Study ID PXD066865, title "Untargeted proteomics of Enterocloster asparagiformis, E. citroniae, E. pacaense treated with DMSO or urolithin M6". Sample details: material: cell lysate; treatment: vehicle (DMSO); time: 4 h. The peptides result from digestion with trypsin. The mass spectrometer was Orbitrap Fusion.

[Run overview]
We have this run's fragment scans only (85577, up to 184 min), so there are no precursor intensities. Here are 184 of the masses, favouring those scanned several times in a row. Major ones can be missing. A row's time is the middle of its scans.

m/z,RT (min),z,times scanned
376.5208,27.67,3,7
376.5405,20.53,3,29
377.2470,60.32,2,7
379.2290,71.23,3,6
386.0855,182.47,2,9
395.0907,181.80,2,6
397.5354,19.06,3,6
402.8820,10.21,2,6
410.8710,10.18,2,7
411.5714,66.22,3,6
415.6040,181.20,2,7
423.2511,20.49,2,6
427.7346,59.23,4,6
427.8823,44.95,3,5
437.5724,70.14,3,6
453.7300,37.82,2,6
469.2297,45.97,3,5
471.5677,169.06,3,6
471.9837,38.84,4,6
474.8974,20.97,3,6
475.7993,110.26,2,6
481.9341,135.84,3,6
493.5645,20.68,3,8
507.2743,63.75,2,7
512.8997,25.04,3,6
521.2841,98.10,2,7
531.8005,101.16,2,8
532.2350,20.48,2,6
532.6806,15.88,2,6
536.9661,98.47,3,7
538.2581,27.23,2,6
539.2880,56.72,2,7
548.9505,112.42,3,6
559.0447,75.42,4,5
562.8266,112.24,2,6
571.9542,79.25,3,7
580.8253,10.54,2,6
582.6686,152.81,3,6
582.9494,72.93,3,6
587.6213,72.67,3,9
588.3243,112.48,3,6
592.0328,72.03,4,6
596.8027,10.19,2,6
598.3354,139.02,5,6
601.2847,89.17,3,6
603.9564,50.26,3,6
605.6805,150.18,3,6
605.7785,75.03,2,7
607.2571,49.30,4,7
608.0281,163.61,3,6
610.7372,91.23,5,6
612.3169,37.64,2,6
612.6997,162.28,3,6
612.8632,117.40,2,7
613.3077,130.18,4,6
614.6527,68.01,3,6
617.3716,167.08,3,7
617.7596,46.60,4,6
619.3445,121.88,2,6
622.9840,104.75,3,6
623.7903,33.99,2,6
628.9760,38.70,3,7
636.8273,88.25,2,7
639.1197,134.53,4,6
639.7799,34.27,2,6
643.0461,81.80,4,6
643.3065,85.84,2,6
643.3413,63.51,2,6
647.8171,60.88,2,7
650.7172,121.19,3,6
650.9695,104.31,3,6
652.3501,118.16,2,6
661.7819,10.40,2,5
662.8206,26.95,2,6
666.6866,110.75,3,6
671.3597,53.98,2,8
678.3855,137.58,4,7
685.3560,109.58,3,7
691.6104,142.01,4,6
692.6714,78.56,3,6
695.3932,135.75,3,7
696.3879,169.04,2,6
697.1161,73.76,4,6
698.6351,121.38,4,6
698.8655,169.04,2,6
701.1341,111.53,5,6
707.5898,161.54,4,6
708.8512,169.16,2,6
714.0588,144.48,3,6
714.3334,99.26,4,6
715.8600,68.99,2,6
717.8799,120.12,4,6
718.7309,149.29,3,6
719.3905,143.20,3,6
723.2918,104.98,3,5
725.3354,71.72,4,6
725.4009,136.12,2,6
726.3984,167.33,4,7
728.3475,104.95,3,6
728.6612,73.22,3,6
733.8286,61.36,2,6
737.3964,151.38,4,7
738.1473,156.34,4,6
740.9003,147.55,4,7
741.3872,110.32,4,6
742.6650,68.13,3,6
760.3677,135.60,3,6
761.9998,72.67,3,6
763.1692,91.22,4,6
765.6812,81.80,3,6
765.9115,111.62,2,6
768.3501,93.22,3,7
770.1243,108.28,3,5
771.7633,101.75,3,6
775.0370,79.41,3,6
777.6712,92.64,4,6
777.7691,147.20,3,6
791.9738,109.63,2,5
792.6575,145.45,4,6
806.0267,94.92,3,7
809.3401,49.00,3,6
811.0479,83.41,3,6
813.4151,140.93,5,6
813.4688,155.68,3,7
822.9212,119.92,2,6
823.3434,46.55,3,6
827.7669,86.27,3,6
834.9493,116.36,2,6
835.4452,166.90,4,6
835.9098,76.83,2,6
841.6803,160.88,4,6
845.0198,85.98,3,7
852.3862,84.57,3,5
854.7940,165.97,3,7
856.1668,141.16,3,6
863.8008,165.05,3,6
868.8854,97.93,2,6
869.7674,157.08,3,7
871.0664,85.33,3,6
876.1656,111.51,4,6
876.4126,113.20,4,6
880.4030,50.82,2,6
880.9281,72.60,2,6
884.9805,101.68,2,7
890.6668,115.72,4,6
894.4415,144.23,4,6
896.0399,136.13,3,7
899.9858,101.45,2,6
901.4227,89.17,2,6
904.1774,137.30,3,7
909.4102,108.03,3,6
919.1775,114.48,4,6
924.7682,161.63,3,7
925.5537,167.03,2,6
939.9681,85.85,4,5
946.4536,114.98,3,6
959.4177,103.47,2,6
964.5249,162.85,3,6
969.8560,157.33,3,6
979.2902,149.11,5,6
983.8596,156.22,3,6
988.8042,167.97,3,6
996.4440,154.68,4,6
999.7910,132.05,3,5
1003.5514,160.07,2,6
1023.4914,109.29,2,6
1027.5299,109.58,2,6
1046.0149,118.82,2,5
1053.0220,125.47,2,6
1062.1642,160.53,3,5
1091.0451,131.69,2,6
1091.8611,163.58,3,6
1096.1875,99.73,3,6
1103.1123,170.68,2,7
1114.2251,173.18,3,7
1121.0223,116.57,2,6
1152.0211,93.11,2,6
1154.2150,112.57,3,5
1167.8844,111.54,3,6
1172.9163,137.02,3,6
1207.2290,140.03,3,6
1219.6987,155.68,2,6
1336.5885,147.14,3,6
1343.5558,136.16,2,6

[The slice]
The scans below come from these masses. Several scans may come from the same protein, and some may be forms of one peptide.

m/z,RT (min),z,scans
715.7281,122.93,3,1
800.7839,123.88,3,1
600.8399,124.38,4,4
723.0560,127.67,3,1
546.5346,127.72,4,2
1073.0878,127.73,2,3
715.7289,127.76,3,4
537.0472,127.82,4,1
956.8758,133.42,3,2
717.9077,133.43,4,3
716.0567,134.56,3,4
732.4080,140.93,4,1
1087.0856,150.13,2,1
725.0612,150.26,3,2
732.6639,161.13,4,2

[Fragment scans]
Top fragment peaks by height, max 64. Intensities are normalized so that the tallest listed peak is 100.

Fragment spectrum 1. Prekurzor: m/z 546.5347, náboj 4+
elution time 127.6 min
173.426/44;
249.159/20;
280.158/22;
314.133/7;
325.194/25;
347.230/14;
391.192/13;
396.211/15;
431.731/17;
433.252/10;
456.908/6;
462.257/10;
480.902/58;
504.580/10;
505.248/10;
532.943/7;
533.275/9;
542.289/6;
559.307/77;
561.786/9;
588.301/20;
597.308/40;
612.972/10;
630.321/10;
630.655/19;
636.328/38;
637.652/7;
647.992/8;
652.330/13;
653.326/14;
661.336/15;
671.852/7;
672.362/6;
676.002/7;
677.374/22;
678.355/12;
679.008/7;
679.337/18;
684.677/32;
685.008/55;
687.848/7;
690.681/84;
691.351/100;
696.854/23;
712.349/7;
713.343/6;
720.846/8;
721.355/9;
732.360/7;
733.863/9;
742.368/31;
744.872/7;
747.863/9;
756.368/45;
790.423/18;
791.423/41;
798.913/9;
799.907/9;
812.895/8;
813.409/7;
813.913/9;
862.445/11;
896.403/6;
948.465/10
Matched peaks: a2 (249.159), y5²⁺ (280.158), int. PDT (314.133), y3 (347.230), b6²⁺ (396.211), b7²⁺ (431.731), b3 (433.252), y4 (462.257), y9²⁺ (505.248), y5 (559.307), y10²⁺ (561.786), y11-H2O²⁺ (588.301), y11²⁺ (597.308), y17³⁺ (636.328), y12-H2O²⁺ (652.330), y12²⁺ (661.336), b5 (677.374), y13-H2O²⁺ (687.848), y18³⁺ (690.681), y13²⁺ (696.854), b12²⁺ (720.846), y14-H2O²⁺ (744.872), b13-NH3²⁺ (747.863), b13²⁺ (756.368), b6 (791.423), b7 (862.445), y8 (896.403)
Top hit: LYRPFNAQALIDAIPDTVK with a calcium ion in place of two protons (+37.947 Da) (unlocalised) (confidence 0.90)
Protein: Pyruvate:ferredoxin (Flavodoxin) oxidoreductase (nifJ, A0ABV1D9L2, Enterocloster hominis)

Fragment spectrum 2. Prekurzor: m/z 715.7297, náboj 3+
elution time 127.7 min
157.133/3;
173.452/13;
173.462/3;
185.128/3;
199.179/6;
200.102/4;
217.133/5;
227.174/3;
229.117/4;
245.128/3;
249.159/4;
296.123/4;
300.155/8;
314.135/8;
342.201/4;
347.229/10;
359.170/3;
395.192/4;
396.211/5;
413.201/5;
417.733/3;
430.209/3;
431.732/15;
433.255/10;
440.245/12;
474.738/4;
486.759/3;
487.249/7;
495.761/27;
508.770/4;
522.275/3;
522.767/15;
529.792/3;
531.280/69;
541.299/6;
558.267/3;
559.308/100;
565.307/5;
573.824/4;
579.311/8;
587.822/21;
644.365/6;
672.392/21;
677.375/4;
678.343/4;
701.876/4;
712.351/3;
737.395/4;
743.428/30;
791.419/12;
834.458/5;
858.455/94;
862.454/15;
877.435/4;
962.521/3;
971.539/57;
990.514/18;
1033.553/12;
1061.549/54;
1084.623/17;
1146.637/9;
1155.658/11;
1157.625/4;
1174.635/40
Relative to scan 1, the neutral mass is about 37.94 Da lighter. Shared peaks include that scan's b3, b5, b6, b6²⁺, b7, b7²⁺, y3 and y5. Shifted by that mass, divided by the ion's charge: that scan's b12²⁺ to 701.876, b13²⁺ to 737.395, y8 to 858.455.
Matched peaks: int. AL-CO (157.133), int. AL (185.128), int. LI-CO (199.179), int. AQ (200.102), b3²⁺ (217.133), int. LI (227.174), int. ID (229.117), int. PF (245.128), a2 (249.159), int. PDT-H2O (296.123), int. IDA (300.155), int. PDT (314.135), int. LID (342.201), y3 (347.229), int. PFN (359.170), b6²⁺ (396.211), int. PDTV (413.201), int. PFNA (430.209), b7²⁺ (431.732), b3 (433.255), b8-H2O²⁺ (486.759), b8-NH3²⁺ (487.249), b8²⁺ (495.761), b9-H2O²⁺ (522.275), b9-NH3²⁺ (522.767), b9²⁺ (531.280), y5-H2O (541.299), int. PFNAQ (558.267), y5 (559.308), b10-NH3²⁺ (579.311), b10²⁺ (587.822), b11²⁺ (644.365), y6 (672.392), b5 (677.375), b12²⁺ (701.876), b13²⁺ (737.395), y7 (743.428), b6 (791.419), a7 (834.458), y8 (858.455), b7 (862.454), a8 (962.521), y9 (971.539), b8 (990.514), a9 (1033.553), b9 (1061.549), y10 (1084.623), a10 (1146.637), y11 (1155.658), b10 (1174.635)
Top hit: LYRPFNAQALIDAIPDTVK (confidence 0.99)
Protein: Pyruvate:ferredoxin (Flavodoxin) oxidoreductase (nifJ, A0ABV1D9L2, Enterocloster hominis)

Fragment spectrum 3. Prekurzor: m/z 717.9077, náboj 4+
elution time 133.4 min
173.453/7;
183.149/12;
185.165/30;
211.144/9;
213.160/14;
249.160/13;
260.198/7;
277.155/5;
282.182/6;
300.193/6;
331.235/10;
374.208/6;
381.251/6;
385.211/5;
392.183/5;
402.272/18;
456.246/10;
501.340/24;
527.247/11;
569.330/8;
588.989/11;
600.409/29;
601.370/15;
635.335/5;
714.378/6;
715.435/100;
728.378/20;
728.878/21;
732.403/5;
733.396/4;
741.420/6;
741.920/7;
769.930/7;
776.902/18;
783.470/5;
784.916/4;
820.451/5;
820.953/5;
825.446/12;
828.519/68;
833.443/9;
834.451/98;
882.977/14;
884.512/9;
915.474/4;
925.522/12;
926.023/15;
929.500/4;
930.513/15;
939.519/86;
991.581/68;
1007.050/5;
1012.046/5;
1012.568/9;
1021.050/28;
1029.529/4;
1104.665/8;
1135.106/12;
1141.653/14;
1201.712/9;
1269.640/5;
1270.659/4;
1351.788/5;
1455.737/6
Matched peaks: int. PL-CO (183.149), a2 (185.165), int. PL (211.144), b2 (213.160), int. LY-CO (249.160), y2 (260.198), int. LY (277.155), b3-H2O (282.182), b3 (300.193), y3 (331.235), int. PLY (374.208), b4-H2O (381.251), int. DVVA (385.211), int. YLD (392.183), y4 (402.272), int. TKEP (456.246), y5 (501.340), int. PGSVGE (527.247), b17³⁺ (588.989), y6 (600.409), y11²⁺ (601.370), y7 (715.435), b14²⁺ (741.420), b14²⁺ isotope (741.920), b15²⁺ (769.930), b7 (783.470), b16-H2O²⁺ (825.446), y8 (828.519), b16²⁺ (834.451), b17²⁺ (882.977), b8 (884.512), b18-H2O²⁺ (930.513), b18²⁺ (939.519), y9 (991.581), b19-H2O²⁺ (1012.046), b19²⁺ (1021.050), y10 (1104.665), b21²⁺ (1135.106), b10 (1141.653), y11 (1201.712)
Top hit: VISVLDRTKEPGSVGEPLYLDVVAALK (confidence 0.99)
Protein: Pyruvate:ferredoxin (Flavodoxin) oxidoreductase (nifJ, A0ABV1D9L2, Enterocloster hominis)

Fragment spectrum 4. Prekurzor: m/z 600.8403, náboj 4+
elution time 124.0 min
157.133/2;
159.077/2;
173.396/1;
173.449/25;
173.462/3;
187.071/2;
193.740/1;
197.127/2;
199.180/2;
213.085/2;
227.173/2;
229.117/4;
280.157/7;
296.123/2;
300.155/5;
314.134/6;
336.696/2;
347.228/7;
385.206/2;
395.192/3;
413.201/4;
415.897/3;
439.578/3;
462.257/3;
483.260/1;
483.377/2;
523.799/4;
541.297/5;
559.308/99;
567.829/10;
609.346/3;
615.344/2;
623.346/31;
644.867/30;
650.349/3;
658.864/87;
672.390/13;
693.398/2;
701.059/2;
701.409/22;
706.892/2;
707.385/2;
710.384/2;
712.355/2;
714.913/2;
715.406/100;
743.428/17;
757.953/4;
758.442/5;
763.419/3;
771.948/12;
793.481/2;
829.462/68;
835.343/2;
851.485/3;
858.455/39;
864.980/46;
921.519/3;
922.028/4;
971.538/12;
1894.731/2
Compared with scan 2, this peptide measures about 255.16 Da heavier. Recurring here: scan 2's y3, y5, y6, y7, y8 and y9. Shifted by that mass, divided by the ion's charge: that scan's b6²⁺ to 523.799 (b8²⁺ here), b8²⁺ to 623.346 (b10²⁺ here), b9²⁺ to 658.864 (b11²⁺ here), b10²⁺ to 715.406 (b12²⁺ here), b11²⁺ to 771.948 (b13²⁺ here).
Matched peaks: int. DA-CO (159.077), int. DA (187.071), int. LI-CO (199.180), int. PD (213.085), int. LI (227.173), int. ID (229.117), y5²⁺ (280.157), int. PDT-H2O (296.123), int. IDA (300.155), int. PDT (314.134), y6²⁺ (336.696), y3 (347.228), int. PDTV (413.201), b10³⁺ (415.897), b11³⁺ (439.578), y4 (462.257), b8²⁺ (523.799), y5-H2O (541.297), y5 (559.308), b10²⁺ (623.346), b11-NH3²⁺ (650.349), b11²⁺ (658.864), y6 (672.390), b12-NH3²⁺ (706.892), b12²⁺ (715.406), y7 (743.428), b13²⁺ (771.948), b14²⁺ (829.462), y8 (858.455), b15²⁺ (864.980), b16²⁺ (921.519), b16²⁺ isotope (922.028), y9 (971.538)
Top hit: VRLYRPFNAQALIDAIPDTVK (confidence 0.99)
Protein: Pyruvate:ferredoxin (Flavodoxin) oxidoreductase (nifJ, A0ABV1D9L2, Enterocloster hominis)

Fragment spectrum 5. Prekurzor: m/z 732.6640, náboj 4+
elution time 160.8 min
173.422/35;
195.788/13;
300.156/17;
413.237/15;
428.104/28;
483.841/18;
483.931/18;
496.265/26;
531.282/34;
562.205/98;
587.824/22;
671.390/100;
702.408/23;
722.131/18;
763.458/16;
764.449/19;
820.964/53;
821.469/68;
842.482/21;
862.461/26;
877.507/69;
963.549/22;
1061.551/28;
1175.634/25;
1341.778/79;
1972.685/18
Relative to scan 2, the neutral mass is about 782.46 Da heavier. The peaks in common include scan 2's b7, b9, b9²⁺ and b10²⁺. Moved by the same mass: that scan's y5 to 1341.778 (y12 here).
Matched peaks: int. IDA (300.156), b9²⁺ (531.282), b10²⁺ (587.824), y12²⁺ (671.390), y6 (702.408), y14²⁺ (763.458), y15²⁺ (820.964), y15²⁺ isotope (821.469), b23³⁺ (842.482), b7 (862.461), y16²⁺ (877.507), b9 (1061.551), y12 (1341.778)
Top hit: LYRPFNAQALIDAIPDTVKVISVLDR (confidence 0.90)
Protein: Pyruvate:ferredoxin (Flavodoxin) oxidoreductase (nifJ, A0ABV1D9L2, Enterocloster hominis)

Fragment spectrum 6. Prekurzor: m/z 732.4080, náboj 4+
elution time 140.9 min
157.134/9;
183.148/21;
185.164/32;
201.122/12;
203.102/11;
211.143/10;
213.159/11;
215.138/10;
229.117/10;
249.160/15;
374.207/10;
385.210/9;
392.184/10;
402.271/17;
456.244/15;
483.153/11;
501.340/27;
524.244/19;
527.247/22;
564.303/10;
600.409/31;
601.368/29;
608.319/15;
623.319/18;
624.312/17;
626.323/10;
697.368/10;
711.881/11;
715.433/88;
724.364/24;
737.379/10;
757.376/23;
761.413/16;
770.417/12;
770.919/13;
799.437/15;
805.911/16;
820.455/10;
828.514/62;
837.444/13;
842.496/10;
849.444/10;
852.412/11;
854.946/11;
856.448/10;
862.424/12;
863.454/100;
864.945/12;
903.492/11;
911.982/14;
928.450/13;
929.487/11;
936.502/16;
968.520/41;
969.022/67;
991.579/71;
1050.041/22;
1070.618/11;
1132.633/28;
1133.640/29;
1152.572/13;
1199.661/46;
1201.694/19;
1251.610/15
Matched peaks: int. PL-CO (183.148), a2 (185.164), int. IS (201.122), int. PL (211.143), b2 (213.159), int. LD (229.117), int. PLY (374.207), int. DVVA (385.210), int. YLD (392.184), y4 (402.271), y5 (501.340), int. PGSVGE (527.247), y6 (600.409), y11²⁺ (601.368), b17³⁺ (608.319), b13-H2O²⁺ (711.881), y7 (715.433), b14-H2O²⁺ (761.413), b14²⁺ (770.417), b14²⁺ isotope (770.919), y8 (828.514), b16-NH3²⁺ (854.946), b16²⁺ (863.454), b17²⁺ (911.982), b18²⁺ (968.520), b18²⁺ isotope (969.022), y9 (991.579), b19²⁺ (1050.041), b9 (1070.618), b10 (1199.661)
Top hit: VISVLDRTK(cm)EPGSVGEPLYLDVVAALK (confidence 0.35)
Protein: Pyruvate:ferredoxin (Flavodoxin) oxidoreductase (nifJ, A0ABV1D9L2, Enterocloster hominis), if the peptide is right

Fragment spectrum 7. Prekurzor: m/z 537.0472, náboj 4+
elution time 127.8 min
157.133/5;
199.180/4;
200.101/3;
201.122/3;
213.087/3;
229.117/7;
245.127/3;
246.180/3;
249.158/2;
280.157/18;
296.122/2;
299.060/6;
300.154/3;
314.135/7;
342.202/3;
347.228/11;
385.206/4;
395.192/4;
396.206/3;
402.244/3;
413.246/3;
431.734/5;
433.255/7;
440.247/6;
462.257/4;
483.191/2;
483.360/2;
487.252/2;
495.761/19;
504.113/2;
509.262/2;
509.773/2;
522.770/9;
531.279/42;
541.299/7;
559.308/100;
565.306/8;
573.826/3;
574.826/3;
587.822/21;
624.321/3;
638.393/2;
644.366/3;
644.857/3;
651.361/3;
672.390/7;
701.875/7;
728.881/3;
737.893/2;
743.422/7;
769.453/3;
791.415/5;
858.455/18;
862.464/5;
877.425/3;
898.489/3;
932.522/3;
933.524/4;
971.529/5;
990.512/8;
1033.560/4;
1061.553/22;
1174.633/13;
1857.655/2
Same neutral mass as scan 2, at another charge and at about the same time. The peaks in common include scan 2's b11²⁺, b12²⁺, y3, y5, y6, y7, y8 and y9.
Matched peaks: int. AQ (200.101), int. TV (201.122), int. PD (213.087), int. ID (229.117), int. PF (245.127), y2 (246.180), a2 (249.158), y5²⁺ (280.157), int. PDT-H2O (296.122), int. IDA (300.154), int. PDT (314.135), int. LID (342.202), y3 (347.228), b7²⁺ (431.734), b3 (433.255), y4 (462.257), b8-NH3²⁺ (487.252), b8²⁺ (495.761), b9-NH3²⁺ (522.770), b9²⁺ (531.279), y5-H2O (541.299), y5 (559.308), b10²⁺ (587.822), b11²⁺ (644.366), y6 (672.390), b12²⁺ (701.875), b13-NH3²⁺ (728.881), y7 (743.422), b6 (791.415), y8 (858.455), b7 (862.464), y9 (971.529), b8 (990.512), a9 (1033.560), b9 (1061.553), b10 (1174.633)
Top hit: LYRPFNAQALIDAIPDTVK (confidence 0.99)
Protein: Pyruvate:ferredoxin (Flavodoxin) oxidoreductase (nifJ, A0ABV1D9L2, Enterocloster hominis)

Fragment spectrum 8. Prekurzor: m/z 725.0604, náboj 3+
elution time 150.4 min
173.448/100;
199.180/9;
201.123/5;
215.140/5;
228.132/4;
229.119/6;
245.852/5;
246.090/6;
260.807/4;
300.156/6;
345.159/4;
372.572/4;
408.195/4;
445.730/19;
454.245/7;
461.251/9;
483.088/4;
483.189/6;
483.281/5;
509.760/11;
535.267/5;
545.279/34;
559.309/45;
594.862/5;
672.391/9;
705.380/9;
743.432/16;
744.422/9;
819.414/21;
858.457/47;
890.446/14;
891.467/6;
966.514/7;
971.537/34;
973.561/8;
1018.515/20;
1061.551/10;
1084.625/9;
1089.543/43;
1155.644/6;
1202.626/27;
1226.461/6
Compared with scan 2, this peptide measures about 27.99 Da heavier. Shared peaks include scan 2's y5, y6, y7, y8, y9, y10 and y11. Shifted by that mass, divided by the ion's charge: that scan's b3 to 461.251, b5 to 705.380, b6 to 819.414, b7 to 890.446, b7²⁺ to 445.730.
Matched peaks: int. TV (201.123), int. ID (229.119), int. IDA (300.156), b7²⁺ (445.730), b3 (461.251), b8²⁺ (509.760), b9²⁺ (545.279), y5 (559.309), y6 (672.391), b5 (705.380), y7 (743.432), b6 (819.414), y8 (858.457), b7 (890.446), y9 (971.537), b8 (1018.515), a9 (1061.551), y10 (1084.625), b9 (1089.543), y11 (1155.644), b10 (1202.626)
Top hit: (fo)-LYRPFNAQALIDAIPDTVK (confidence 0.80)
Protein: Pyruvate:ferredoxin (Flavodoxin) oxidoreductase (nifJ, A0ABV1D9L2, Enterocloster hominis), if the peptide is right

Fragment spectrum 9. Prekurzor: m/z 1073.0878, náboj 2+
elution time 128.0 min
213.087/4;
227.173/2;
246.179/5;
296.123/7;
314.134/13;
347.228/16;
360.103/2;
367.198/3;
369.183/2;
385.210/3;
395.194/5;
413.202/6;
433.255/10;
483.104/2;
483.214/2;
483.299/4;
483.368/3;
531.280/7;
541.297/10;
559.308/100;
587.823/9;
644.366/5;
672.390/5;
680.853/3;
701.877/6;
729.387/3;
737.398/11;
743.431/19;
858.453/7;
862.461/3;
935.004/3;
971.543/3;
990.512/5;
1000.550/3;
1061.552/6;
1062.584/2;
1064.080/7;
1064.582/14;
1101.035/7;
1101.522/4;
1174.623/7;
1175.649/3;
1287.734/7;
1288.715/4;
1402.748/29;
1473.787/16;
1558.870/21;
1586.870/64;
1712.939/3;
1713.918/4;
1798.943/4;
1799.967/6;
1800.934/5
The same neutral mass as scan 7, at another charge and at about the same time. Shared peaks include scan 7's b12²⁺, y2, y3, y5, y6, y7, y8 and y9.
Matched peaks: int. PD (213.087), y2 (246.179), int. PDT-H2O (296.123), int. PDT (314.134), y3 (347.228), int. PDTV (413.202), b3 (433.255), b9²⁺ (531.280), y5-H2O (541.297), y5 (559.308), b10²⁺ (587.823), b11²⁺ (644.366), y6 (672.390), b12²⁺ (701.877), b13²⁺ (737.398), y7 (743.431), y8 (858.453), b7 (862.461), y17²⁺ (935.004), y9 (971.543), b8 (990.512), b9 (1061.552), prec-H2O²⁺ (1064.080), prec-NH3²⁺ (1064.582), b10 (1174.623), b11 (1287.734), b12 (1402.748), b13 (1473.787), a14 (1558.870), b14 (1586.870), y16 (1712.939), b16 (1798.943)
Top hit: LYRPFNAQALIDAIPDTVK (confidence 0.99)
Protein: Pyruvate:ferredoxin (Flavodoxin) oxidoreductase (nifJ, A0ABV1D9L2, Enterocloster hominis)

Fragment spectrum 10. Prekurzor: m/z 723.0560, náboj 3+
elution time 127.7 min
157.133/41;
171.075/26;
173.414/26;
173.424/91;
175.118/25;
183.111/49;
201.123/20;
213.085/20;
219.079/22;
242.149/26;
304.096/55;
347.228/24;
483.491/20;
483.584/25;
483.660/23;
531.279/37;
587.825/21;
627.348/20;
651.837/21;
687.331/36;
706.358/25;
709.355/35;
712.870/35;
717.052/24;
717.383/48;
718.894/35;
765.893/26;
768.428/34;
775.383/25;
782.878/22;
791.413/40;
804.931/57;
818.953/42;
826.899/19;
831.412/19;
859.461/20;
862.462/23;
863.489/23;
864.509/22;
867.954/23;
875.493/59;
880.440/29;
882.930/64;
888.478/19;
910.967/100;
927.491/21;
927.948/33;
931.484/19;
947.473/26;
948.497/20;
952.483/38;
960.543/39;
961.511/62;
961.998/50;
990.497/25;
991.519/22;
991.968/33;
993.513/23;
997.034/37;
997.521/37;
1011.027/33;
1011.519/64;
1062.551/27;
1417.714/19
Against scan 2, this peptide measures about 21.98 Da heavier. Recurring here: that scan's b6, b7, b8, b9²⁺, b10²⁺ and y3. Moved by the same mass, divided by the ion's charge: scan 2's b12²⁺ to 712.870, y8 to 880.440, y9 to 993.513.
Matched peaks: y3 (347.228), b9²⁺ (531.279), b10²⁺ (587.825), b12²⁺ (712.870), prec-H2O³⁺ (717.052), prec-NH3³⁺ (717.383), b6 (791.413), b14²⁺ (804.931), b7 (862.462), y16²⁺ (867.954), y8 (880.440), b16²⁺ (910.967), b17-H2O²⁺ (952.483), b17²⁺ (961.511), b8 (990.497), y9 (993.513), b18²⁺ (1011.027)
Top hit: LYRPFNAQALIDAIPDTVK plus a sodium ion in place of a proton (+21.982 Da), site not determined (confidence 0.90)
Protein: Pyruvate:ferredoxin (Flavodoxin) oxidoreductase (nifJ, A0ABV1D9L2, Enterocloster hominis)

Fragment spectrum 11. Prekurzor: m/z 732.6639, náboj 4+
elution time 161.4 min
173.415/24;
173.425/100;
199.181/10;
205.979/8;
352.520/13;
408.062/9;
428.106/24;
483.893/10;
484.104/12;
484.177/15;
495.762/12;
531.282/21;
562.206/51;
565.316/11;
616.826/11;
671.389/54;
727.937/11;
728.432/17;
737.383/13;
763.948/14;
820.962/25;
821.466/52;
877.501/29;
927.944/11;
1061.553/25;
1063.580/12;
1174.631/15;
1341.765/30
The same precursor as scan 5. Shared peaks include scan 5's b9, b9²⁺, y12, y12²⁺, y15²⁺ and y16²⁺.
Matched peaks: b8²⁺ (495.762), b9²⁺ (531.282), y12²⁺ (671.389), y13²⁺ (727.937), b13²⁺ (737.383), y15²⁺ (820.962), y16²⁺ (877.501), b9 (1061.553), b10 (1174.631), y12 (1341.765)
Top hit: LYRPFNAQALIDAIPDTVKVISVLDR (confidence 0.60)
Protein: Pyruvate:ferredoxin (Flavodoxin) oxidoreductase (nifJ, A0ABV1D9L2, Enterocloster hominis), if the peptide is right

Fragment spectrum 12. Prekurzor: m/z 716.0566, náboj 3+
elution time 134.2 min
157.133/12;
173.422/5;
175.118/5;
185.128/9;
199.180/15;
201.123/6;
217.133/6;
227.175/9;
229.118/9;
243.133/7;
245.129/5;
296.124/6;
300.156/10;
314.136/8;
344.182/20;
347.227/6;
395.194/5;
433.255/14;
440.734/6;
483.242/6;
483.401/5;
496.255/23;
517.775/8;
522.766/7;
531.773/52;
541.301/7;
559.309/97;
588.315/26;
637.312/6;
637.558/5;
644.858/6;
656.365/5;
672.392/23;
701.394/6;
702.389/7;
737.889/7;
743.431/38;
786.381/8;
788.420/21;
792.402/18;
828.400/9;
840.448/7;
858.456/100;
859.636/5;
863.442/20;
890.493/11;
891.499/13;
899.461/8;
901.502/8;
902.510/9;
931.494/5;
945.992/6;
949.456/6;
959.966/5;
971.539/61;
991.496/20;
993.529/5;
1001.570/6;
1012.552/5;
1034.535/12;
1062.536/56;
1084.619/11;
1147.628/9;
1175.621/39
Compared with scan 2, the neutral mass is about 0.98 Da heavier. Recurring here: scan 2's b3²⁺, y3, y5, y6, y7, y8, y9 and y10. Moved by the same mass, divided by the ion's charge: scan 2's b6 to 792.402, b7 to 863.442, b8 to 991.496, b8²⁺ to 496.255, b9 to 1062.536.
Matched peaks: int. AL-CO (157.133), int. AL (185.128), int. LI-CO (199.180), int. TV (201.123), b3²⁺ (217.133), int. LI (227.175), int. ID (229.118), int. PF (245.129), int. PDT-H2O (296.124), int. IDA (300.156), int. PDT (314.136), y3 (347.227), b3 (433.255), b8²⁺ (496.255), b9-H2O²⁺ (522.766), b9²⁺ (531.773), y5-H2O (541.301), y5 (559.309), b10²⁺ (588.315), b11²⁺ (644.858), y6 (672.392), b13²⁺ (737.889), y7 (743.431), b6 (792.402), y8-H2O (840.448), y8 (858.456), b7 (863.442), y9 (971.539), b8 (991.496), a9 (1034.535), b9 (1062.536), y10 (1084.619), a10 (1147.628), b10 (1175.621)
Top hit: LYRPFN(deam)AQALIDAIPDTVK (confidence 0.95)
Protein: Pyruvate:ferredoxin (Flavodoxin) oxidoreductase (nifJ, A0ABV1D9L2, Enterocloster hominis)

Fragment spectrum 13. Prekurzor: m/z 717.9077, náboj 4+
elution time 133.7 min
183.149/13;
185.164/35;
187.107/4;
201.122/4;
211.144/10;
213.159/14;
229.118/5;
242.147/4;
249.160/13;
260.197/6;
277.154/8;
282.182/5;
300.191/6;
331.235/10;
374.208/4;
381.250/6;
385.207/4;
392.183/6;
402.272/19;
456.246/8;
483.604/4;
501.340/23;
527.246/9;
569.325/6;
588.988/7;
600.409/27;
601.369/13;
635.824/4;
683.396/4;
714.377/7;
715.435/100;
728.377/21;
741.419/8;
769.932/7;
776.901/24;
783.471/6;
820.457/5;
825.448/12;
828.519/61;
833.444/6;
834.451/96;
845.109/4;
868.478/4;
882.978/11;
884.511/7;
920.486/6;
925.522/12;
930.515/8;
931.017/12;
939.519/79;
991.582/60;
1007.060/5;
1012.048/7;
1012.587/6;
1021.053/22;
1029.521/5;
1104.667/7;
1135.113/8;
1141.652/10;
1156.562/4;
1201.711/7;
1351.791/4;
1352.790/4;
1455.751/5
Same precursor as scan 3 and at about the same time. The peaks in common include scan 3's y5, y6, y7, y8, y9, y10, y11 and y11²⁺.
Matched peaks: int. PL-CO (183.149), a2 (185.164), int. SV (187.107), int. IS (201.122), int. PL (211.144), b2 (213.159), int. LD (229.118), int. LY-CO (249.160), y2 (260.197), int. LY (277.154), b3-H2O (282.182), b3 (300.191), y3 (331.235), int. PLY (374.208), b4-H2O (381.250), int. DVVA (385.207), int. YLD (392.183), y4 (402.272), int. TKEP (456.246), y5 (501.340), int. PGSVGE (527.246), b17³⁺ (588.988), y6 (600.409), y11²⁺ (601.369), y7 (715.435), b14²⁺ (741.419), b15²⁺ (769.932), b7 (783.471), b16-H2O²⁺ (825.448), y8 (828.519), b16²⁺ (834.451), b17²⁺ (882.978), b8 (884.511), y18-NH3²⁺ (920.486), b18-H2O²⁺ (930.515), b18-H2O²⁺ isotope (931.017), b18²⁺ (939.519), y9 (991.582), b19-H2O²⁺ (1012.048), b19²⁺ (1021.053), y10 (1104.667), b21²⁺ (1135.113), b10 (1141.652), y11 (1201.711)
Top hit: VISVLDRTKEPGSVGEPLYLDVVAALK (confidence 0.99)
Protein: Pyruvate:ferredoxin (Flavodoxin) oxidoreductase (nifJ, A0ABV1D9L2, Enterocloster hominis)

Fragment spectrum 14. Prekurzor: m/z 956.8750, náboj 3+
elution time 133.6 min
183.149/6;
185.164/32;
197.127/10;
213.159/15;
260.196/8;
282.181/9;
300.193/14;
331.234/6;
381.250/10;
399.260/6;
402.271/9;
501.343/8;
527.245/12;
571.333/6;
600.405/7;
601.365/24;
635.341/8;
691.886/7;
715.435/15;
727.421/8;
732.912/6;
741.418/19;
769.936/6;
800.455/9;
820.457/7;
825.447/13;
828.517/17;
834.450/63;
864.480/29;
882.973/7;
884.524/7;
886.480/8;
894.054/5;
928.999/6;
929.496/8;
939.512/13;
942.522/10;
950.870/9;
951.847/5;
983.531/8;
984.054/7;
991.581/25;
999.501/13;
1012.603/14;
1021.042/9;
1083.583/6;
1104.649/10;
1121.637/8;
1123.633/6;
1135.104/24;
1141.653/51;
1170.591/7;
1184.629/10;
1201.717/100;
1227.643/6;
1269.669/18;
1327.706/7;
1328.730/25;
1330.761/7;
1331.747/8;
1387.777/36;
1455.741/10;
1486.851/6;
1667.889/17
Same neutral mass as scan 3, at another charge and at about the same time. The peaks in common include scan 3's y5, y6, y7, y8, y9, y10, y11 and y11²⁺.
Matched peaks: a2 (185.164), b2 (213.159), y2 (260.196), b3-H2O (282.181), b3 (300.193), y3 (331.234), b4-H2O (381.250), b4 (399.260), y4 (402.271), y5 (501.343), int. PGSVGE (527.245), b10²⁺ (571.333), y6 (600.405), y11²⁺ (601.365), b13²⁺ (691.886), y7 (715.435), b14-NH3²⁺ (732.912), b14²⁺ (741.418), b15²⁺ (769.936), b16-H2O²⁺ (825.447), y8 (828.517), b16²⁺ (834.450), y17²⁺ (864.480), b17²⁺ (882.973), b8 (884.524), y18²⁺ (928.999), y18²⁺ isotope (929.496), b18²⁺ (939.512), prec-H2O³⁺ (950.870), y19-H2O²⁺ (984.054), y9 (991.581), b9 (1012.603), b19²⁺ (1021.042), y10 (1104.649), y21²⁺ (1121.637), b10-H2O (1123.633), b21²⁺ (1135.104), b10 (1141.653), b22²⁺ (1184.629), y11 (1201.717), y25²⁺ (1328.730), y12 (1330.761), y13 (1387.777), y14 (1486.851), b16 (1667.889)
Top hit: VISVLDRTKEPGSVGEPLYLDVVAALK (confidence 0.99)
Protein: Pyruvate:ferredoxin (Flavodoxin) oxidoreductase (nifJ, A0ABV1D9L2, Enterocloster hominis)

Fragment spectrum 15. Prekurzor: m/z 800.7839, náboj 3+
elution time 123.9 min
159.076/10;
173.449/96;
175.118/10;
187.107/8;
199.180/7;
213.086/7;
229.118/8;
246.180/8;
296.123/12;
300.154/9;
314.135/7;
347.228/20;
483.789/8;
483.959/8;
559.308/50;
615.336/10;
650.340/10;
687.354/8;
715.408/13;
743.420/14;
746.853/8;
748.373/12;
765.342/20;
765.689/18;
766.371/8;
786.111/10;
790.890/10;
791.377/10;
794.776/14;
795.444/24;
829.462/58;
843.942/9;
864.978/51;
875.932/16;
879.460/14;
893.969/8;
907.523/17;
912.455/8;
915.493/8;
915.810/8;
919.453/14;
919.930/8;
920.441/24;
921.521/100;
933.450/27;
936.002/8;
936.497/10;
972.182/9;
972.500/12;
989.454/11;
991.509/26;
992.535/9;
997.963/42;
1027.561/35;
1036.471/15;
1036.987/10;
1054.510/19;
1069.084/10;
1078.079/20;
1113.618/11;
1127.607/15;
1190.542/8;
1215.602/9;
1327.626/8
The same neutral mass as scan 4, in a different charge state and at about the same time. The peaks in common include that scan's b12²⁺, b14²⁺, b15²⁺, b16²⁺, y3, y5 and y7.
Matched peaks: y2 (246.180), int. PDT-H2O (296.123), int. IDA (300.154), int. PDT (314.135), y3 (347.228), y5 (559.308), b11-NH3²⁺ (650.340), b12²⁺ (715.408), y7 (743.420), prec-H2O³⁺ (794.776), b14²⁺ (829.462), b15²⁺ (864.978), b16²⁺ (921.521), b18²⁺ (1027.561), b19-H2O²⁺ (1069.084), b19²⁺ (1078.079), b20²⁺ (1127.607)
Top hit: VRLYRPFNAQALIDAIPDTVK (confidence 0.90)
Protein: Pyruvate:ferredoxin (Flavodoxin) oxidoreductase (nifJ, A0ABV1D9L2, Enterocloster hominis)

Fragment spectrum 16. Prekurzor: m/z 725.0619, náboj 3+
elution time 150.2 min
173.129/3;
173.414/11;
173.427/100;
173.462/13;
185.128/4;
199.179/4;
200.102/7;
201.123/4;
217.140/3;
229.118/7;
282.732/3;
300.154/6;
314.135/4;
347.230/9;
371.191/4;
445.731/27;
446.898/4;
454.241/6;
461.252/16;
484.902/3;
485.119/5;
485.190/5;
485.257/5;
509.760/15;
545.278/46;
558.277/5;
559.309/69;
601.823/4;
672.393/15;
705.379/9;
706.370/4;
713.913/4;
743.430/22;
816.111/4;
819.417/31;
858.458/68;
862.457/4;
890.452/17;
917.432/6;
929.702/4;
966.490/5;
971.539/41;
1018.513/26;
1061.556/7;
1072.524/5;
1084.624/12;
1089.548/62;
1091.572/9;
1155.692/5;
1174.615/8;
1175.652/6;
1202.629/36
Relative to scan 2, the neutral mass is about 28.00 Da heavier. Recurring here: scan 2's y3, y5, y6, y7, y8, y9 and y10. Shifted by that mass, divided by the ion's charge: that scan's b3 to 461.252, b5 to 705.379, b6 to 819.417, b7 to 890.452, b7²⁺ to 445.731.
Matched peaks: int. TV-CO (173.129), int. AL (185.128), int. AQ (200.102), int. TV (201.123), int. ID (229.118), int. IDA (300.154), int. PDT (314.135), y3 (347.230), b7²⁺ (445.731), b3 (461.252), b8²⁺ (509.760), b9²⁺ (545.278), y5 (559.309), b10²⁺ (601.823), y6 (672.393), b5 (705.379), y7 (743.430), b6 (819.417), y8 (858.458), a7 (862.457), b7 (890.452), y9 (971.539), b8 (1018.513), a9 (1061.556), b9-NH3 (1072.524), y10 (1084.624), b9 (1089.548), b10 (1202.629)
Top hit: (fo)-LYRPFNAQALIDAIPDTVK (confidence 0.75)
Protein: Pyruvate:ferredoxin (Flavodoxin) oxidoreductase (nifJ, A0ABV1D9L2, Enterocloster hominis), if the peptide is right

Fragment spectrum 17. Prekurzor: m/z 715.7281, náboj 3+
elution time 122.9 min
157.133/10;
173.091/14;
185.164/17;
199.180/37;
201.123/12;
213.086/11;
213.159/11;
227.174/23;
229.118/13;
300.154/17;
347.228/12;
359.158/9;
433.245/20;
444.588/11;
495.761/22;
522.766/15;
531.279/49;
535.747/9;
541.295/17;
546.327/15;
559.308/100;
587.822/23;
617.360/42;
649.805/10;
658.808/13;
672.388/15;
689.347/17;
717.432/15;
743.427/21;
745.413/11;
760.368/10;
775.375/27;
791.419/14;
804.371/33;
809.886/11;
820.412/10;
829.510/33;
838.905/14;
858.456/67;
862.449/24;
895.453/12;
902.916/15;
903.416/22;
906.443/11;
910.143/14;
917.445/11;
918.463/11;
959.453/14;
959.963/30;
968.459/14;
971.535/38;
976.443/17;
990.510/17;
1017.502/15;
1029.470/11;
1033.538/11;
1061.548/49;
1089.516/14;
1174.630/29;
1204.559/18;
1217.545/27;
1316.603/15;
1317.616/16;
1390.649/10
The same neutral mass as scan 9, in a different charge state, but 5 min earlier. Recurring here: that scan's b10, b10²⁺, y3, y5, y6, y7, y8 and y9.
Matched peaks: int. IDA (300.154), y3 (347.228), b8²⁺ (495.761), b9-NH3²⁺ (522.766), b9²⁺ (531.279), y5-H2O (541.295), y5 (559.308), b10²⁺ (587.822), y6 (672.388), y7 (743.427), b6 (791.419), y8 (858.456), b7 (862.449), y9 (971.535), b8 (990.510), b9 (1061.548), b10 (1174.630)
Top hit: LYRPFNAQALIDAIPDTVK (confidence 0.99)
Protein: Pyruvate:ferredoxin (Flavodoxin) oxidoreductase (nifJ, A0ABV1D9L2, Enterocloster hominis)

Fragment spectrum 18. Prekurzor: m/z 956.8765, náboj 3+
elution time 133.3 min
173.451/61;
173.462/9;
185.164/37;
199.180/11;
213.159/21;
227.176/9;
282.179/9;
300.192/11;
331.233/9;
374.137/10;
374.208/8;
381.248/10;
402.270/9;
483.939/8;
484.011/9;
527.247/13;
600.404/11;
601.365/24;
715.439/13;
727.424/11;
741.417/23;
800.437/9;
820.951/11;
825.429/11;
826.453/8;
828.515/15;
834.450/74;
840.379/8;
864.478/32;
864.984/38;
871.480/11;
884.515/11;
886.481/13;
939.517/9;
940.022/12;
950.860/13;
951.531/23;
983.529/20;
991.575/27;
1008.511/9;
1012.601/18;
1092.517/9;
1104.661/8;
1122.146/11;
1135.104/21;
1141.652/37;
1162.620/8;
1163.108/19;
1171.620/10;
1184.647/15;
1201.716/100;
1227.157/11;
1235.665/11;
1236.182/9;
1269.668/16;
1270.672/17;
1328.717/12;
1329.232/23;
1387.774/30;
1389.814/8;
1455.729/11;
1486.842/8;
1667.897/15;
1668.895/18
Same precursor as scan 14 and at about the same time. The peaks in common include that scan's y9, y10, y11, y11²⁺, y13, y14, y17²⁺ and y25²⁺.
Matched peaks: a2 (185.164), b2 (213.159), b3-H2O (282.179), b3 (300.192), y3 (331.233), int. PLY (374.208), b4-H2O (381.248), y4 (402.270), int. PGSVGE (527.247), y6 (600.404), y11²⁺ (601.365), y7 (715.439), b14²⁺ (741.417), y8 (828.515), b16²⁺ (834.450), y17²⁺ (864.478), y17²⁺ isotope (864.984), b8 (884.515), b18²⁺ (939.517), b18²⁺ isotope (940.022), prec-H2O³⁺ (950.860), y9 (991.575), b9 (1012.601), y10 (1104.661), b21²⁺ (1135.104), b10 (1141.652), b22²⁺ (1184.647), y11 (1201.716), y23-NH3²⁺ (1227.157), y23²⁺ (1235.665), y25²⁺ (1328.717), y13 (1387.774), y14 (1486.842), b16 (1667.897), b16 isotope (1668.895)
Top hit: VISVLDRTKEPGSVGEPLYLDVVAALK (confidence 0.99)
Protein: Pyruvate:ferredoxin (Flavodoxin) oxidoreductase (nifJ, A0ABV1D9L2, Enterocloster hominis)

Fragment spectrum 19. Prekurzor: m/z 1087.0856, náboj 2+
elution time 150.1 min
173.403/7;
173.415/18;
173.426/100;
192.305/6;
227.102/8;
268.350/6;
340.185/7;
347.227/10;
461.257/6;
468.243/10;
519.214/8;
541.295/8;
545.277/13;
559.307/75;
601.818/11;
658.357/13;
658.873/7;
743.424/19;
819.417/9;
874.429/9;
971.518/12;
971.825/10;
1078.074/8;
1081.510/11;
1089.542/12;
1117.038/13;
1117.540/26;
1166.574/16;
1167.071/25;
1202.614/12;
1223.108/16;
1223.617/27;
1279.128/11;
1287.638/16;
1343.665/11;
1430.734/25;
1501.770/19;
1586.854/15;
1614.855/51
Relative to scan 2, this peptide measures about 27.99 Da heavier. The peaks in common include that scan's y3, y5 and y7. Shifted by that mass, divided by the ion's charge: scan 2's b6 to 819.417, b9 to 1089.542, b9²⁺ to 545.277, b10 to 1202.614, b10²⁺ to 601.818.
Matched peaks: y3 (347.227), y5-H2O (541.295), b9²⁺ (545.277), y5 (559.307), b10²⁺ (601.818), b11²⁺ (658.357), y7 (743.424), b6 (819.417), prec-H2O²⁺ (1078.074), b9 (1089.542), b10 (1202.614), b12 (1430.734), b13 (1501.770), a14 (1586.854), b14 (1614.855)
Top hit: (fo)-LYRPFNAQALIDAIPDTVK (confidence 0.60)
Protein: Pyruvate:ferredoxin (Flavodoxin) oxidoreductase (nifJ, A0ABV1D9L2, Enterocloster hominis), if the peptide is right

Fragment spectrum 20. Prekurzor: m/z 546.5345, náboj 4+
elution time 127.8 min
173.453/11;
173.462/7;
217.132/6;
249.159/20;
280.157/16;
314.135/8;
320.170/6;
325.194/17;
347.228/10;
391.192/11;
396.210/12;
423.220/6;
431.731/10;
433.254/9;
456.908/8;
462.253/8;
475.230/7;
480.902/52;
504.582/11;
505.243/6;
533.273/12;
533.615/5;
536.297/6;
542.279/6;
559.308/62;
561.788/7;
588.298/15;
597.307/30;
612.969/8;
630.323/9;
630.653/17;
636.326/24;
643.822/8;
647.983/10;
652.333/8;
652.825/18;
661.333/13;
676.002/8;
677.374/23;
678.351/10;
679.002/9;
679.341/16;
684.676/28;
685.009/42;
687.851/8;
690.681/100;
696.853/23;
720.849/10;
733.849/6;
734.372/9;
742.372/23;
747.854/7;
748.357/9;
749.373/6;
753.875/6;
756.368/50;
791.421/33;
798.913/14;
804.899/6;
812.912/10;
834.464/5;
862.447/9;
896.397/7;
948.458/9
Same precursor as scan 1 and at about the same time. Shared peaks include that scan's y8, y9²⁺, y10²⁺, y11²⁺, y12²⁺, y13²⁺, y17³⁺ and y18³⁺.
Matched peaks: b3²⁺ (217.132), a2 (249.159), y5²⁺ (280.157), int. PDT (314.135), int. YR (320.170), y3 (347.228), b6²⁺ (396.210), b7-NH3²⁺ (423.220), b7²⁺ (431.731), b3 (433.254), y4 (462.253), y9²⁺ (505.243), prec-NH3⁴⁺ (542.279), y5 (559.308), y10²⁺ (561.788), y11-H2O²⁺ (588.298), y11²⁺ (597.307), y17³⁺ (636.326), y12-H2O²⁺ (652.333), y12-NH3²⁺ (652.825), y12²⁺ (661.333), b5 (677.374), y13-H2O²⁺ (687.851), y18³⁺ (690.681), y13²⁺ (696.853), b12²⁺ (720.849), b13-NH3²⁺ (747.854), b13-NH3²⁺ isotope (748.357), y14²⁺ (753.875), b13²⁺ (756.368), b6 (791.421), b14²⁺ (812.912), a7 (834.464), b7 (862.447), y8 (896.397)
Top hit: LYRPFNAQALIDAIPDTVK with a calcium ion in place of two protons (+37.947 Da); the site is not settled (confidence 0.90)
Protein: Pyruvate:ferredoxin (Flavodoxin) oxidoreductase (nifJ, A0ABV1D9L2, Enterocloster hominis)

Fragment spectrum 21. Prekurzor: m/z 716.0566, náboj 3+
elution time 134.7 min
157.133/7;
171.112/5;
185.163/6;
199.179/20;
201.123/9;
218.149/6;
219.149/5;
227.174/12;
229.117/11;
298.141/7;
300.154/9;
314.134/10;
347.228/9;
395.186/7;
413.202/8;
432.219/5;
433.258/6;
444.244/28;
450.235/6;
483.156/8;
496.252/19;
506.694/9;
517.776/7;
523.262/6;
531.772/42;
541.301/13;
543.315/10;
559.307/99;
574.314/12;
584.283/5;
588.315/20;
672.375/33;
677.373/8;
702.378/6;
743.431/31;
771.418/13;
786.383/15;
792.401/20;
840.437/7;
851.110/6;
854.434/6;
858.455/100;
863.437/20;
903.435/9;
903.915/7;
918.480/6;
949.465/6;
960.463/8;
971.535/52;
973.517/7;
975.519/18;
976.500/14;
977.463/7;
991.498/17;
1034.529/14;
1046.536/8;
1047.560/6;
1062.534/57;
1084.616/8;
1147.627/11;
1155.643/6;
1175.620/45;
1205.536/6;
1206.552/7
The same precursor as scan 12 and at about the same time. The peaks in common include that scan's b10, b10²⁺, y3, y5, y7, y8, y9 and y10.
Matched peaks: int. LI-CO (199.179), int. TV (201.123), int. LI (227.174), int. ID (229.117), int. IDA (300.154), int. PDT (314.134), y3 (347.228), int. PDTV (413.202), b7²⁺ (432.219), b3 (433.258), y4-H2O (444.244), b8²⁺ (496.252), b9-NH3²⁺ (523.262), b9²⁺ (531.772), y5-H2O (541.301), y5 (559.307), b10²⁺ (588.315), b5 (677.373), b12²⁺ (702.378), y7 (743.431), b6 (792.401), y8-H2O (840.437), y8 (858.455), b7 (863.437), y9 (971.535), b8 (991.498), b9 (1062.534), y10 (1084.616), a10 (1147.627), y11 (1155.643), b10 (1175.620)
Top hit: LYRPFN(deam)AQALIDAIPDTVK (confidence 0.98)
Protein: Pyruvate:ferredoxin (Flavodoxin) oxidoreductase (nifJ, A0ABV1D9L2, Enterocloster hominis)

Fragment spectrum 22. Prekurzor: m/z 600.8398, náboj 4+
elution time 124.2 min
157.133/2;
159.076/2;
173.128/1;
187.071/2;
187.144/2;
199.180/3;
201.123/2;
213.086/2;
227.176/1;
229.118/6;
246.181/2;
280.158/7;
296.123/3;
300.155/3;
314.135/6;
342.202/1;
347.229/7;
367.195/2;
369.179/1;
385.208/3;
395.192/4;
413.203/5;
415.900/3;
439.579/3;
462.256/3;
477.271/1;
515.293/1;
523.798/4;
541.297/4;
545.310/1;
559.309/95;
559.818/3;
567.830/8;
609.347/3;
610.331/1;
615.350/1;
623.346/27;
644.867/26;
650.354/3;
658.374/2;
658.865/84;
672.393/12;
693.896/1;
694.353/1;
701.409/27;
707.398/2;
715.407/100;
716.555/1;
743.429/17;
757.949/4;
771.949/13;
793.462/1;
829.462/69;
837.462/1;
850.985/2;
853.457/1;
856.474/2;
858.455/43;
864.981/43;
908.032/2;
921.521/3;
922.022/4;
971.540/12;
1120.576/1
The same neutral mass as scan 15, at another charge and at about the same time. The peaks in common include scan 15's b12²⁺, b14²⁺, b15²⁺, b16²⁺, y2, y3, y5 and y7.
Matched peaks: int. DA-CO (159.076), int. TV-CO (173.128), int. DA (187.071), int. LI-CO (199.180), int. TV (201.123), int. PD (213.086), int. LI (227.176), int. ID (229.118), y2 (246.181), y5²⁺ (280.158), int. PDT-H2O (296.123), int. IDA (300.155), int. PDT (314.135), int. LID (342.202), y3 (347.229), int. PDTV (413.203), b10³⁺ (415.900), b11³⁺ (439.579), y4 (462.256), b12³⁺ (477.271), b4-NH3 (515.293), b8²⁺ (523.798), y5-H2O (541.297), y5 (559.309), b10²⁺ (623.346), b11-NH3²⁺ (650.354), b11²⁺ (658.865), y6 (672.393), b12²⁺ (715.407), y7 (743.429), b13²⁺ (771.949), b14²⁺ (829.462), b15-NH3²⁺ (856.474), y8 (858.455), b15²⁺ (864.981), b16²⁺ (921.521), b16²⁺ isotope (922.022), y9 (971.540)
Top hit: VRLYRPFNAQALIDAIPDTVK (confidence 0.99)
Protein: Pyruvate:ferredoxin (Flavodoxin) oxidoreductase (nifJ, A0ABV1D9L2, Enterocloster hominis)

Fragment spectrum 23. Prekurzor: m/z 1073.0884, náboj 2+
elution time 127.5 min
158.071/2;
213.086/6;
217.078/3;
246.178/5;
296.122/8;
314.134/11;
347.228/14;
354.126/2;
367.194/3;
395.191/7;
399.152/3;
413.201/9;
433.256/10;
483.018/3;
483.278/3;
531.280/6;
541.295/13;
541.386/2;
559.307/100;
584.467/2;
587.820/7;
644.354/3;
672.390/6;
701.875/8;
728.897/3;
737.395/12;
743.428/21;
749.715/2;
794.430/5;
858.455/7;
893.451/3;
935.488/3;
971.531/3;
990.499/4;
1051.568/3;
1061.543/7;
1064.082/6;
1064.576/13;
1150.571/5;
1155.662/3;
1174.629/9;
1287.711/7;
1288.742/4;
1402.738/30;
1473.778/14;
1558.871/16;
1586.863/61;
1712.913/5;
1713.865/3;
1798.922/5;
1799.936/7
Same neutral mass as scan 17, at another charge, but 5 min later. Recurring here: that scan's b10, b10²⁺, y3, y5, y6, y7, y8 and y9.
Matched peaks: int. PD (213.086), y2 (246.178), int. PDT-H2O (296.122), int. PDT (314.134), y3 (347.228), int. PDTV (413.201), b3 (433.256), b9²⁺ (531.280), y5-H2O (541.295), y5 (559.307), b10²⁺ (587.820), b11²⁺ (644.354), y6 (672.390), b12²⁺ (701.875), b13²⁺ (737.395), y7 (743.428), y8 (858.455), y9 (971.531), b8 (990.499), b9 (1061.543), prec-H2O²⁺ (1064.082), prec-NH3²⁺ (1064.576), y11 (1155.662), b10 (1174.629), b11 (1287.711), b12 (1402.738), b13 (1473.778), a14 (1558.871), b14 (1586.863), y16 (1712.913), b16 (1798.922), b16 isotope (1799.936)
Top hit: LYRPFNAQALIDAIPDTVK (confidence 0.99)
Protein: Pyruvate:ferredoxin (Flavodoxin) oxidoreductase (nifJ, A0ABV1D9L2, Enterocloster hominis)

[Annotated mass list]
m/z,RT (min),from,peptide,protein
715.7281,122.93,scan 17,LYRPFNAQALIDAIPDTVK,nifJ
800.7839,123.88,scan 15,VRLYRPFNAQALIDAIPDTVK,nifJ
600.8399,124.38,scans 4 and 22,VRLYRPFNAQALIDAIPDTVK,nifJ
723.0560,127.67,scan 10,LYRPFNAQALIDAIPDTVK with a sodium ion in place of a proton (+21.982 Da) (unlocalised),nifJ
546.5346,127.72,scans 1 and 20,LYRPFNAQALIDAIPDTVK with a calcium ion in place of two protons (+37.947 Da); the site is not settled,nifJ
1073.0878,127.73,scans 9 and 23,LYRPFNAQALIDAIPDTVK,nifJ
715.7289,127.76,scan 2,LYRPFNAQALIDAIPDTVK,nifJ
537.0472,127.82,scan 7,LYRPFNAQALIDAIPDTVK,nifJ
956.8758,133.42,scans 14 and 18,VISVLDRTKEPGSVGEPLYLDVVAALK,nifJ
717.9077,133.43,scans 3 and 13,VISVLDRTKEPGSVGEPLYLDVVAALK,nifJ
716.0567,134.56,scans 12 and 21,LYRPFN(deam)AQALIDAIPDTVK,nifJ
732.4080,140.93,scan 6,VISVLDRTK(cm)EPGSVGEPLYLDVVAALK (only a guess),"nifJ, if the peptide is right"
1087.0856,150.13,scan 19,(fo)-LYRPFNAQALIDAIPDTVK (uncertain),"nifJ, if the peptide is right"
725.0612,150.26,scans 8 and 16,(fo)-LYRPFNAQALIDAIPDTVK (uncertain),"nifJ, if the peptide is right"
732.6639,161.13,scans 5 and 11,LYRPFNAQALIDAIPDTVKVISVLDR,nifJ

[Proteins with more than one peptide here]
- Scans 1, 2, 3, 4, 5, 7, 9, 10, 12, 13, 14, 15, 17, 18, 20, 21, 22 and 23: 4 peptides of Pyruvate:ferredoxin (Flavodoxin) oxidoreductase (nifJ, A0ABV1D9L2, Enterocloster hominis). These scans cover residues 302-349 of its 936 residues. Scans 6, 8, 11, 16 and 19 may belong here too.